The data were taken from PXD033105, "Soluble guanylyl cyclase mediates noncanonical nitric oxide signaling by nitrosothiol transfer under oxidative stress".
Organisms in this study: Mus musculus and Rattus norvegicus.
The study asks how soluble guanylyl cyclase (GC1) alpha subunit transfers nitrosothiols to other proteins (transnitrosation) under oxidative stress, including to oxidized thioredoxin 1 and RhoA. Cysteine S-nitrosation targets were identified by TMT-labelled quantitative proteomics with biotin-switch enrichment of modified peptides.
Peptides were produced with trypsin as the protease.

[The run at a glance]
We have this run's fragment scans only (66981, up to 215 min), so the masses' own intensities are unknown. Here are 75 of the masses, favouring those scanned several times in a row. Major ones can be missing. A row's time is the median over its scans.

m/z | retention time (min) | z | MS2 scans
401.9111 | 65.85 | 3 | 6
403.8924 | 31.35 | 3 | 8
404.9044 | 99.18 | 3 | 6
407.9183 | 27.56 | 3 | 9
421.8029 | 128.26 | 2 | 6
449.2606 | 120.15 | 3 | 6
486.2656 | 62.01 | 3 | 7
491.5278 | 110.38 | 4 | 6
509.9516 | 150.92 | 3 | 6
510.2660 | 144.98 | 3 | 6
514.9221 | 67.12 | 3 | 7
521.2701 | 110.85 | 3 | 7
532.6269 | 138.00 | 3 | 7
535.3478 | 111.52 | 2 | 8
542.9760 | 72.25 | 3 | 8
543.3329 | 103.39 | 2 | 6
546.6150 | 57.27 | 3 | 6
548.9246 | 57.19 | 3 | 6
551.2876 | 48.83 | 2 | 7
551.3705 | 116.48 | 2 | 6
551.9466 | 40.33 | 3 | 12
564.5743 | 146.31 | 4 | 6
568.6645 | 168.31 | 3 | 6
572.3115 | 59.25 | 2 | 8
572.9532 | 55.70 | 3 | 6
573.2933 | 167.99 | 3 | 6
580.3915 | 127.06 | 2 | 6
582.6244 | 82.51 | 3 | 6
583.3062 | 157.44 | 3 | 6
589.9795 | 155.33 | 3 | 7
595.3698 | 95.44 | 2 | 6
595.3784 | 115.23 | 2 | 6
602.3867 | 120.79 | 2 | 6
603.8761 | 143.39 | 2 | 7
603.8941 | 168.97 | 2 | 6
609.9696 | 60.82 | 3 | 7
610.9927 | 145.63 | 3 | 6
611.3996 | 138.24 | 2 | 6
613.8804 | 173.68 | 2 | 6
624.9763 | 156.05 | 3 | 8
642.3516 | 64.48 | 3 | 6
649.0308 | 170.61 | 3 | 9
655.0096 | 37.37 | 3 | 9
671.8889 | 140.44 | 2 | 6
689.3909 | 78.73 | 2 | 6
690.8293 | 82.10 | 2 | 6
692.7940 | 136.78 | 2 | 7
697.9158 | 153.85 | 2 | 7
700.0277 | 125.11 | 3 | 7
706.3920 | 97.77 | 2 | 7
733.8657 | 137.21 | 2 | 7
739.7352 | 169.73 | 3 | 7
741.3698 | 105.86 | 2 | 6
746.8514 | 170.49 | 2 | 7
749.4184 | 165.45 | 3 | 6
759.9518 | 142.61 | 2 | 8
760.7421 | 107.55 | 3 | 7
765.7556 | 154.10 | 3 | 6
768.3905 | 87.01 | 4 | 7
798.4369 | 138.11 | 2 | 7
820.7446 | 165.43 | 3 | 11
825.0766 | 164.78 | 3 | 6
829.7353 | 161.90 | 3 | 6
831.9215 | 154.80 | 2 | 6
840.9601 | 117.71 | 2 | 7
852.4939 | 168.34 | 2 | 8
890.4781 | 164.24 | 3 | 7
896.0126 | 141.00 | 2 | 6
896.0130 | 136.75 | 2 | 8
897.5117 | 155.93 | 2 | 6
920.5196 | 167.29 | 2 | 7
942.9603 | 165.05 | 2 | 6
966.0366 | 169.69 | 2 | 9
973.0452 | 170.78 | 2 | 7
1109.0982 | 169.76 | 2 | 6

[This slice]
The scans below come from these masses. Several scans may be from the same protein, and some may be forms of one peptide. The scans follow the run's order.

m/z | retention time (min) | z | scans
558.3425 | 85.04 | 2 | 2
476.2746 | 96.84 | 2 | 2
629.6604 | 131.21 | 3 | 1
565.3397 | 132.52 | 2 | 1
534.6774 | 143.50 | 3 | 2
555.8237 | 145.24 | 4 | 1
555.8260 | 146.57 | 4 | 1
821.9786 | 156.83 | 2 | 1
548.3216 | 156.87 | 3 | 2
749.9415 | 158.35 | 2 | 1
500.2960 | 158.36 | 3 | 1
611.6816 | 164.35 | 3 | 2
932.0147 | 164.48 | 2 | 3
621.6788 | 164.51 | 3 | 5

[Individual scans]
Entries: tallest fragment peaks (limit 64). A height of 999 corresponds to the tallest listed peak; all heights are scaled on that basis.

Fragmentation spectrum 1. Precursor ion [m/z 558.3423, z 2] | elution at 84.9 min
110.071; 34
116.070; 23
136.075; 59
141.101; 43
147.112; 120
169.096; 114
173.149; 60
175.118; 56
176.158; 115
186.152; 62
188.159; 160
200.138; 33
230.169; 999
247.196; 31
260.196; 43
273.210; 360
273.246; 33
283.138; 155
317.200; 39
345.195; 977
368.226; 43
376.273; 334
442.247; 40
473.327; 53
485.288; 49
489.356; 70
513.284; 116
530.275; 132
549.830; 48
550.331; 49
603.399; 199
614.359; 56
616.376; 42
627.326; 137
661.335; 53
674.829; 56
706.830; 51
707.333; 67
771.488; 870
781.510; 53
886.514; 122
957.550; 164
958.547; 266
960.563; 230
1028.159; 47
Sequence: not identified

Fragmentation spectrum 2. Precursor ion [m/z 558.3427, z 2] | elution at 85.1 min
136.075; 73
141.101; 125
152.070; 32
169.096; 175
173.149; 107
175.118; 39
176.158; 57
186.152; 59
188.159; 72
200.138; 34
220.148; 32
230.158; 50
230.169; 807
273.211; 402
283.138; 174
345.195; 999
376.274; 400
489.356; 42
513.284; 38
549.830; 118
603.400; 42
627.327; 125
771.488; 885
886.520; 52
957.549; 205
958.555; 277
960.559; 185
Sequence: not identified

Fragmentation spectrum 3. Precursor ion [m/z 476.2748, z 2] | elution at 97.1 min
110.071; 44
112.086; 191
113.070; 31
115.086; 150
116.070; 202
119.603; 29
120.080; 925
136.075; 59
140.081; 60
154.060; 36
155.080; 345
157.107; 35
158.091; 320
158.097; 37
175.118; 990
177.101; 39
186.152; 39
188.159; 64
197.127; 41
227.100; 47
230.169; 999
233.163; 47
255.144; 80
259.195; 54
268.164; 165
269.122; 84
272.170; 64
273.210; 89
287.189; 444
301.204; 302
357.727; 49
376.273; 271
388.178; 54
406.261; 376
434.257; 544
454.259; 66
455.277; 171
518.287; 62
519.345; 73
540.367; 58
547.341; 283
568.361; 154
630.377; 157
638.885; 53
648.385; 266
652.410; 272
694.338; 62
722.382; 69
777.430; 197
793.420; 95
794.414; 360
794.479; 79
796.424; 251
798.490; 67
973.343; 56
Sequence: unassigned

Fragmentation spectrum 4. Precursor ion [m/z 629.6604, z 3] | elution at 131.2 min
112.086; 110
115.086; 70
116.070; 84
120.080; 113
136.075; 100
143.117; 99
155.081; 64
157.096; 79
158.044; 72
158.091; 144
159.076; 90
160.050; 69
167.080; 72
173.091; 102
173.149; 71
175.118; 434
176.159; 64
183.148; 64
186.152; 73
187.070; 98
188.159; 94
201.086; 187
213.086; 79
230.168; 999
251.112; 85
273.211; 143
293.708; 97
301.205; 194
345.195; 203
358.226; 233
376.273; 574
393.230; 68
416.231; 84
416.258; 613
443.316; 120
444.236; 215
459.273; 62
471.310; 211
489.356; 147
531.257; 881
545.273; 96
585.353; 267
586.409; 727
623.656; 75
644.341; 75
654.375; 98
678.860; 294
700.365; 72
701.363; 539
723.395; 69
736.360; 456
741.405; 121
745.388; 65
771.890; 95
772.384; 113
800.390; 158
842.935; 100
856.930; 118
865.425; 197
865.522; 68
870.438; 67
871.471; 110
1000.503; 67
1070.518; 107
Sequence: [+229.1629]-DADIGVAEAERDAGIR, 99%
Source protein: Flotillin-2 (Flot2, Q9Z2S9, Rattus norvegicus)
Fragment annotation:
- 175.118: y1
- 416.258: y4
- 444.236: y8++
- 345.195: b1
- 416.231: b2
- 531.257: b3
- 644.341: b4
- 701.363: b5
- 871.471: b7
- 1000.503: b8
- 736.360: b12++
- 800.390: b14++
- 856.930: b15++
- 158.091: y1-NH3
- 870.438: y8-NH3
- 1070.518: y10-NH3
- 623.656: parent-H2O+++
- 157.096: GV internal
- 159.076: AD-CO internal
- 173.091: AE-CO internal
- 187.070: AD internal
- 201.086: AE internal
- 112.086: Imm-R-NH3
- 230.168: whole tag

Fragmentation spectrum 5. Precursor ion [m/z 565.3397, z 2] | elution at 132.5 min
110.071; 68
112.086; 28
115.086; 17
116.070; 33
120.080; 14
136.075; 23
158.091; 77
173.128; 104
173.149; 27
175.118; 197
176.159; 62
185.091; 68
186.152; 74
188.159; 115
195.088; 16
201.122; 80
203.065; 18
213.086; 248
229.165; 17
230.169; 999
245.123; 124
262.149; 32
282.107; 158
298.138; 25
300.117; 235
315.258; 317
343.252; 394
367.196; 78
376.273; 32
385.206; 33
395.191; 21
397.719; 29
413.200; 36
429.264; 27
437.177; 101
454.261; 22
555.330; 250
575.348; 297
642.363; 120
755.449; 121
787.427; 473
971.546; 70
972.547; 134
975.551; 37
Sequence: [+229.1629]-IPDSIISR, 99%
Source protein: Gephyrin (Gphn, Q03555, Rattus norvegicus)
Fragment annotation:
- 175.118: y1
- 262.149: y2
- 575.348: y5
- 787.427: y7
- 343.252: b1
- 555.330: b3
- 642.363: b4
- 755.449: b5
- 158.091: y1-NH3
- 245.123: y2-NH3
- 315.258: a1
- 173.128: SI-CO internal
- 185.091: PD-CO internal
- 201.122: SI internal
- 203.065: DS internal
- 213.086: PD internal
- 282.107: PDS-H2O internal
- 300.117: PDS internal
- 413.200: PDSI internal
- 112.086: Imm-R-NH3
- 230.169: whole tag

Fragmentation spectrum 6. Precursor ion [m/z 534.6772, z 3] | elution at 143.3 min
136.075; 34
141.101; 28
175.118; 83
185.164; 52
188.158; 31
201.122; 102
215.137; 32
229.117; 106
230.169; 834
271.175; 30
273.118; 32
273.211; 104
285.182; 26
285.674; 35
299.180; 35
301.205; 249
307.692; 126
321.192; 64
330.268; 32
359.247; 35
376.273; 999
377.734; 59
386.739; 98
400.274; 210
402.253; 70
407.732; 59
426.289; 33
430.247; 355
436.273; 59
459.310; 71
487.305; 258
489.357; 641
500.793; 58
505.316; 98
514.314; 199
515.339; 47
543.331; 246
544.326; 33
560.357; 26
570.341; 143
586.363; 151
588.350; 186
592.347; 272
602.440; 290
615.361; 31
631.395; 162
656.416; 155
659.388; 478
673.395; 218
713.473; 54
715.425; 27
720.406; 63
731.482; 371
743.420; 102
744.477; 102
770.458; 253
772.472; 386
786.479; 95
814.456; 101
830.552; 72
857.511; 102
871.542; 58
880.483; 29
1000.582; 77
Sequence: unknown

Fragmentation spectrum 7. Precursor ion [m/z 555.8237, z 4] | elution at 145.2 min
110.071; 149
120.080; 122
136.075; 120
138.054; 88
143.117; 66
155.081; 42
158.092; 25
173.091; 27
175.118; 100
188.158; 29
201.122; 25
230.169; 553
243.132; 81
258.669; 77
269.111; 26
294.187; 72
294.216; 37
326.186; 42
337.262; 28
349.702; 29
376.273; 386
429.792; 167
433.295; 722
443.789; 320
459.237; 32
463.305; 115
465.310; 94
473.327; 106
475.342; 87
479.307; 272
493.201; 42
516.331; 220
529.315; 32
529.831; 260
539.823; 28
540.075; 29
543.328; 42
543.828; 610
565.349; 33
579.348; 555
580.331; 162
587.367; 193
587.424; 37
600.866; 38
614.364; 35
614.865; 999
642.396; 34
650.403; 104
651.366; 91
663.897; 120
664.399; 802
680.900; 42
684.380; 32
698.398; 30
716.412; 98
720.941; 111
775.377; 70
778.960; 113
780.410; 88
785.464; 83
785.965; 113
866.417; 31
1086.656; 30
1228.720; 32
Sequence: [+229.1629]-K[+229.1629]IGEAEAAVIEAM[+15.9949]GK[+229.1629], 99%
Source protein: Flotillin-2 (Flot2, Q9Z2S9, Rattus norvegicus)
Fragment annotation:
- 376.273: y1
- 433.295: y2
- 580.331: y3
- 651.366: y4
- 326.186: y4++
- 780.410: y5
- 587.424: b1
- 294.216: b1++
- 443.789: b4++
- 479.307: b5++
- 1086.656: b6
- 543.828: b6++
- 579.348: b7++
- 1228.720: b8
- 614.865: b8++
- 664.399: b9++
- 720.941: b10++
- 785.464: b11++
- 516.331: y3-CH4SO
- 587.367: y4-CH4SO
- 294.187: y4-CH4SO++
- 716.412: y5-CH4SO
- 539.823: parent-CH4SO++++
- 243.132: IE internal
- 230.169: whole tag
- 540.075: parent-CH4SO++++ M+1
- 785.965: b11++ M+1

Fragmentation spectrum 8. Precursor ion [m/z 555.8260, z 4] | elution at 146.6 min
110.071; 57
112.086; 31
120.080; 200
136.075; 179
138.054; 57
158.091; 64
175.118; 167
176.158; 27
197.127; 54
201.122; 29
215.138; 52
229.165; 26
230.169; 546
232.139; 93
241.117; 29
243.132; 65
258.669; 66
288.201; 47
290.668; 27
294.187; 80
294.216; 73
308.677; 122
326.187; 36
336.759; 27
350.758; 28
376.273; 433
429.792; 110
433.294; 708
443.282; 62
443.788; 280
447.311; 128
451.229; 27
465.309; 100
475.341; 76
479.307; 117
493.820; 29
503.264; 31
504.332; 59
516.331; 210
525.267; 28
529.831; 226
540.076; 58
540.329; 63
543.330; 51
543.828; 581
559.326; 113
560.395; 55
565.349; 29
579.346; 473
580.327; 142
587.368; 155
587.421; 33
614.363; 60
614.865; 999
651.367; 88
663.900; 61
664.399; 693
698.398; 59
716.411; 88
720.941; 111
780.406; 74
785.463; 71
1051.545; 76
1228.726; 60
Same precursor as scan 7. The peaks in common include scan 7's b10++, b11++, y1, y2, y3, y4, y4++ and y5.
Sequence: [+229.1629]-K[+229.1629]IGEAEAAVIEAM[+15.9949]GK[+229.1629], 99%
Source protein: Flotillin-2 (Flot2, Q9Z2S9, Rattus norvegicus)
Fragment annotation:
- 376.273: y1
- 433.294: y2
- 580.327: y3
- 290.668: y3++
- 651.367: y4
- 326.187: y4++
- 780.406: y5
- 587.421: b1
- 294.216: b1++
- 350.758: b2++
- 443.788: b4++
- 479.307: b5++
- 543.828: b6++
- 579.346: b7++
- 1228.726: b8
- 614.865: b8++
- 664.399: b9++
- 720.941: b10++
- 785.463: b11++
- 516.331: y3-CH4SO
- 258.669: y3-CH4SO++
- 587.368: y4-CH4SO
- 294.187: y4-CH4SO++
- 716.411: y5-CH4SO
- 215.138: IE-CO internal
- 243.132: IE internal
- 230.169: whole tag

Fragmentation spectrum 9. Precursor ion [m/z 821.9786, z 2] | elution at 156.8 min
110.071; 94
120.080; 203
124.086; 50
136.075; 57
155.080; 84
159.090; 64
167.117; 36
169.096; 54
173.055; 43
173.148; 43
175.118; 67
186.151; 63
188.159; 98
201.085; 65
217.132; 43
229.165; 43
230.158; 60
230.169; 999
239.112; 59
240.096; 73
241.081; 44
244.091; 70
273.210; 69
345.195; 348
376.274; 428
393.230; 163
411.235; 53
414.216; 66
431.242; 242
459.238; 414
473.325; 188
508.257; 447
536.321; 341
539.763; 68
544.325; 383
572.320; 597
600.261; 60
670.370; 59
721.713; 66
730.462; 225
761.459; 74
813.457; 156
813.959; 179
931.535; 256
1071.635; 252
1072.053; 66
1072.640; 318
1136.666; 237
Sequence: [+229.1629]-DNLPPFPASVK[+229.1629], 98%
Source protein: Gephyrin (Gphn, Q03555, Rattus norvegicus)
Fragment annotation:
- 376.274: y1
- 730.462: y5
- 1071.635: y8
- 536.321: y8++
- 345.195: b1
- 459.238: b2
- 572.320: b3
- 431.242: a2
- 544.325: a3
- 813.457: parent-NH3++
- 169.096: PA internal
- 120.080: Imm-F
- 230.169: whole tag
- 813.959: parent-NH3++ M+1
- 1072.640: y8 M+1

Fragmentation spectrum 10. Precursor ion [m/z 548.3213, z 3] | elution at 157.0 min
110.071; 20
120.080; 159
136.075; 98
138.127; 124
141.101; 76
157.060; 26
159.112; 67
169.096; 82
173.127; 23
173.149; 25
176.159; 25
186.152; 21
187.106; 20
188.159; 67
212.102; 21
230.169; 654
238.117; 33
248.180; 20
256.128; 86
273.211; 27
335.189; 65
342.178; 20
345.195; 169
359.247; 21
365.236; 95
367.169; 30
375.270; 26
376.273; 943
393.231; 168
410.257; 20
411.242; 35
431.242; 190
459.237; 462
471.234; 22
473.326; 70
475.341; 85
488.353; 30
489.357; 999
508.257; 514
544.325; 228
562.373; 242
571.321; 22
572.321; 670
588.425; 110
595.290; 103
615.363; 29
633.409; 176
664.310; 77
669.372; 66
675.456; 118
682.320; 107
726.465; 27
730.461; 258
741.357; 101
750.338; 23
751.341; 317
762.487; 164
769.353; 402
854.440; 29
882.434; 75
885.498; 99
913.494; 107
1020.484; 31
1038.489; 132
The same neutral mass as scan 9, at another charge and at about the same time. The peaks in common include scan 9's b1, b2, b3, y1 and y5.
Sequence: [+229.1629]-DNLPPFPASVK[+229.1629], 99%
Source protein: Gephyrin (Gphn, Q03555, Rattus norvegicus)
Fragment annotation:
- 376.273: y1
- 475.341: y2
- 562.373: y3
- 633.409: y4
- 730.461: y5
- 345.195: b1
- 459.237: b2
- 572.321: b3
- 669.372: b4
- 913.494: b6
- 359.247: y1-NH3
- 431.242: a2
- 544.325: a3
- 885.498: a6
- 141.101: PA-CO internal
- 159.112: SV-CO internal
- 169.096: PA internal
- 187.106: SV internal
- 238.117: PAS-H2O internal
- 256.128: PAS internal
- 342.178: PPF internal
- 120.080: Imm-F
- 230.169: whole tag

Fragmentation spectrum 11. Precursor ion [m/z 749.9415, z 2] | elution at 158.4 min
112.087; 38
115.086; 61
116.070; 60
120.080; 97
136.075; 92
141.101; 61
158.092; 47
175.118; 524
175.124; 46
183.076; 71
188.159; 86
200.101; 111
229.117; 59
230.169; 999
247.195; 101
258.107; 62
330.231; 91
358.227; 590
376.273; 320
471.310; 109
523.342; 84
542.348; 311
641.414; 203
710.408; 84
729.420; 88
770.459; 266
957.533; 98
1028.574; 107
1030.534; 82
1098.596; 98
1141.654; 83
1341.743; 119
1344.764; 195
Sequence: [+229.1629]-QIAVEAQEILR, 99%
Source protein: Flotillin-2 (Flot2, Q9Z2S9, Rattus norvegicus)
Fragment annotation:
- 175.118: y1
- 729.420: y6
- 957.533: y8
- 1028.574: y9
- 1141.654: y10
- 358.227: b1
- 471.310: b2
- 542.348: b3
- 641.414: b4
- 770.459: b5
- 1098.596: b8
- 158.092: y1-NH3
- 330.231: a1
- 200.101: AQ internal
- 229.117: VE internal
- 258.107: QE internal
- 112.087: Imm-R-NH3
- 230.169: whole tag

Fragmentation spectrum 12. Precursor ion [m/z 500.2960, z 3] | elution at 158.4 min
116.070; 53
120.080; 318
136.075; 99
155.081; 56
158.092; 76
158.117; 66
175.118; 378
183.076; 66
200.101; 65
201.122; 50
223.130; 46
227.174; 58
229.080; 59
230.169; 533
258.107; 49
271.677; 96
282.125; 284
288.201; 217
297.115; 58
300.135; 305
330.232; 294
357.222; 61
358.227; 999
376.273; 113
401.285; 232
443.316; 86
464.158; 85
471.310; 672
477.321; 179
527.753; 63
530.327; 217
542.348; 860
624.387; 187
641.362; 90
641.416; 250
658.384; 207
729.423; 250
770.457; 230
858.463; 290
The same neutral mass as scan 11, in a different charge state and at about the same time. The peaks in common include scan 11's b1, b2, b3, b4, b5, y1 and y6.
Sequence: [+229.1629]-QIAVEAQEILR, 99%
Source protein: Flotillin-2 (Flot2, Q9Z2S9, Rattus norvegicus)
Fragment annotation:
- 175.118: y1
- 288.201: y2
- 401.285: y3
- 530.327: y4
- 658.384: y5
- 729.423: y6
- 858.463: y7
- 358.227: b1
- 471.310: b2
- 542.348: b3
- 641.416: b4
- 770.457: b5
- 158.092: y1-NH3
- 641.362: y5-NH3
- 624.387: b4-NH3
- 330.232: a1
- 443.316: a2
- 200.101: AQ internal
- 227.174: IL internal
- 258.107: QE internal
- 230.169: whole tag

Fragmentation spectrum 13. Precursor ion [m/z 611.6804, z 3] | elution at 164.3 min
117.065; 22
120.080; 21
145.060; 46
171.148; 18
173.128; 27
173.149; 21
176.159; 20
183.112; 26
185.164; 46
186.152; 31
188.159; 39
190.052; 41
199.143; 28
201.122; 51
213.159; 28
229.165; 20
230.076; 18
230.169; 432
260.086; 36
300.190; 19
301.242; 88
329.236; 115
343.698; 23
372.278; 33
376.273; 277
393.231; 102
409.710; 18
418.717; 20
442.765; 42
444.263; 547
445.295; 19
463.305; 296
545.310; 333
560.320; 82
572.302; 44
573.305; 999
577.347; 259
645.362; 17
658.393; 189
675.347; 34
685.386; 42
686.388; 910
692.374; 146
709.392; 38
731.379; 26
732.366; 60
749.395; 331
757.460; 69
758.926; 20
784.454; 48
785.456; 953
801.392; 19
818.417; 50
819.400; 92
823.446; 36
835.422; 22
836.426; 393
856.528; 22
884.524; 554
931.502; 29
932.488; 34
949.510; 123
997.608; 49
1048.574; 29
Sequence: [+229.1629]-VDEIVVLSGDNSK[+229.1629], 99%
Source protein: Flotillin-2 (Flot2, Q9Z2S9, Rattus norvegicus)
Fragment annotation:
- 376.273: y1
- 463.305: y2
- 577.347: y3
- 692.374: y4
- 749.395: y5
- 836.426: y6
- 418.717: y6++
- 949.510: y7
- 1048.574: y8
- 329.236: b1
- 444.263: b2
- 573.305: b3
- 686.388: b4
- 785.456: b5
- 884.524: b6
- 997.608: b7
- 445.295: y2-H2O
- 560.320: y3-NH3
- 675.347: y4-NH3
- 731.379: y5-H2O
- 732.366: y5-NH3
- 818.417: y6-H2O
- 819.400: y6-NH3
- 409.710: y6-H2O++
- 931.502: y7-H2O
- 932.488: y7-NH3
- 301.242: a1
- 545.310: a3
- 658.393: a4
- 757.460: a5
- 856.528: a6
- 117.065: SG-CO internal
- 145.060: SG internal
- 171.148: VV-CO internal
- 173.128: LS-CO internal
- 183.112: LS-H2O internal
- 185.164: IV-CO internal
- 199.143: VV internal
- 201.122: LS internal
- 213.159: IV internal
- 230.076: DN internal
- 260.086: SGD internal
- 300.190: VLS internal
- 230.169: whole tag

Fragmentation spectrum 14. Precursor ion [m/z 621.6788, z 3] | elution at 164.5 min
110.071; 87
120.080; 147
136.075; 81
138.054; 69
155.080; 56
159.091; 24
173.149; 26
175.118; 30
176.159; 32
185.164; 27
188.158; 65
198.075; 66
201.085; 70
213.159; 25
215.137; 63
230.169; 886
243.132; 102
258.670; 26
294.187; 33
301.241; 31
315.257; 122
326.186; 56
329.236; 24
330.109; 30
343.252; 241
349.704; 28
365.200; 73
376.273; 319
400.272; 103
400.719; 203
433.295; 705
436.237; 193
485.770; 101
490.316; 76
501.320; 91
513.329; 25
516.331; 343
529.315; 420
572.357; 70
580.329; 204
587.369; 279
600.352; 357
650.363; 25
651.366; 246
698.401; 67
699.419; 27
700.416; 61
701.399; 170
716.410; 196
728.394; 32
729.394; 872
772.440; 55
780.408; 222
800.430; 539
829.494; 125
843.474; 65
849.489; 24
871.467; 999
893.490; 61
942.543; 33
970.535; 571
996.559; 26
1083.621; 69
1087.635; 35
Compared with scan 7, the neutral mass is about 357.25 Da lighter. Recurring here: scan 7's y1, y2, y3, y4, y4++ and y5. Moved by the same mass: scan 7's b6 to 729.394 (b5 here), b8 to 871.467 (b7 here).
Sequence: [+229.1629]-IGEAEAAVIEAM[+15.9949]GK[+229.1629], 99%
Source protein: Flotillin-2 (Flot2, Q9Z2S9, Rattus norvegicus)
Fragment annotation:
- 376.273: y1
- 433.295: y2
- 580.329: y3
- 651.366: y4
- 326.186: y4++
- 780.408: y5
- 893.490: y6
- 343.252: b1
- 400.272: b2
- 529.315: b3
- 600.352: b4
- 729.394: b5
- 800.430: b6
- 871.467: b7
- 970.535: b8
- 1083.621: b9
- 516.331: y3-CH4SO
- 587.369: y4-CH4SO
- 294.187: y4-CH4SO++
- 716.410: y5-CH4SO
- 829.494: y6-CH4SO
- 315.257: a1
- 501.320: a3
- 572.357: a4
- 701.399: a5
- 772.440: a6
- 843.474: a7
- 942.543: a8
- 185.164: VI-CO internal
- 201.085: EA internal
- 213.159: VI internal
- 215.137: IE-CO internal
- 243.132: IE internal
- 230.169: whole tag

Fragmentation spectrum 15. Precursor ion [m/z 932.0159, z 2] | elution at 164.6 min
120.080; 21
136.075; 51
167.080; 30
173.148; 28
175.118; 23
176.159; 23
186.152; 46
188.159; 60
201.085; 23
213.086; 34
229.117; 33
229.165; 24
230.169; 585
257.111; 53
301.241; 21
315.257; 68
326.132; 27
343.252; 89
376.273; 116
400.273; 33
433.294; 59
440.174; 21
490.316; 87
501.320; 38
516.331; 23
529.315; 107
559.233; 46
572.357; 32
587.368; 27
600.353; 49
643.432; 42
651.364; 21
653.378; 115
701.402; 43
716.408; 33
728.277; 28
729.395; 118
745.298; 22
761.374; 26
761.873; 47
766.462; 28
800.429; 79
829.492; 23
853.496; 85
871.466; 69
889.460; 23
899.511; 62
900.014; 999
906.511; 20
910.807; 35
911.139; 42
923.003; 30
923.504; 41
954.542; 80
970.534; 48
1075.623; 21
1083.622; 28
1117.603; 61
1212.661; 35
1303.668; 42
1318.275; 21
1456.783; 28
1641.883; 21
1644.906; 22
The same neutral mass as scan 14, at another charge and at about the same time. Shared peaks include scan 14's b5, b6, b7, b8, b9, y1, y2 and y4.
Sequence: [+229.1629]-IGEAEAAVIEAM[+15.9949]GK[+229.1629], 99%
Source protein: Flotillin-2 (Flot2, Q9Z2S9, Rattus norvegicus)
Fragment annotation:
- 376.273: y1
- 433.294: y2
- 651.364: y4
- 343.252: b1
- 400.273: b2
- 529.315: b3
- 600.353: b4
- 729.395: b5
- 800.429: b6
- 871.466: b7
- 970.534: b8
- 1083.622: b9
- 1212.661: b10
- 516.331: y3-CH4SO
- 587.368: y4-CH4SO
- 716.408: y5-CH4SO
- 829.492: y6-CH4SO
- 1117.603: y9-NH3
- 1456.783: y13-CH4SO
- 315.257: a1
- 501.320: a3
- 572.357: a4
- 701.402: a5
- 900.014: parent-CH4SO++
- 923.003: parent-H2O++
- 923.504: parent-NH3++
- 230.169: whole tag

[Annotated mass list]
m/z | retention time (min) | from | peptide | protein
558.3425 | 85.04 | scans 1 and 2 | unlabelled | -
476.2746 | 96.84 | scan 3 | unlabelled | -
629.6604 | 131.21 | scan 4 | [+229.1629]-DADIGVAEAERDAGIR | Flot2
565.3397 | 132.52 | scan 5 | [+229.1629]-IPDSIISR | Gphn
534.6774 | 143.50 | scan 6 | unlabelled | -
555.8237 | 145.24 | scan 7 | [+229.1629]-K[+229.1629]IGEAEAAVIEAM[+15.9949]GK[+229.1629] | Flot2
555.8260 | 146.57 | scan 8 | [+229.1629]-K[+229.1629]IGEAEAAVIEAM[+15.9949]GK[+229.1629] | Flot2
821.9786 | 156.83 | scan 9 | [+229.1629]-DNLPPFPASVK[+229.1629] | Gphn
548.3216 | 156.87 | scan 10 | [+229.1629]-DNLPPFPASVK[+229.1629] | Gphn
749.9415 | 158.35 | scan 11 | [+229.1629]-QIAVEAQEILR | Flot2
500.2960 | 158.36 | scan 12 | [+229.1629]-QIAVEAQEILR | Flot2
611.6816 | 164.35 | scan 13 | [+229.1629]-VDEIVVLSGDNSK[+229.1629] | Flot2
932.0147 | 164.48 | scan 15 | [+229.1629]-IGEAEAAVIEAM[+15.9949]GK[+229.1629] | Flot2
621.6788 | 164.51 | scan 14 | [+229.1629]-IGEAEAAVIEAM[+15.9949]GK[+229.1629] | Flot2

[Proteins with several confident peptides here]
- Scans 4, 7, 8, 11, 12, 13, 14 and 15: 5 peptides of Flotillin-2 (Flot2, Q9Z2S9, Rattus norvegicus). These scans cover residues 178-193, 267-277, 321-335 and 378-390 of its 428 residues.
- Scans 5, 9 and 10: 2 peptides of Gephyrin (Gphn, Q03555, Rattus norvegicus). These scans cover residues 257-264 and 395-405 of its 768 residues.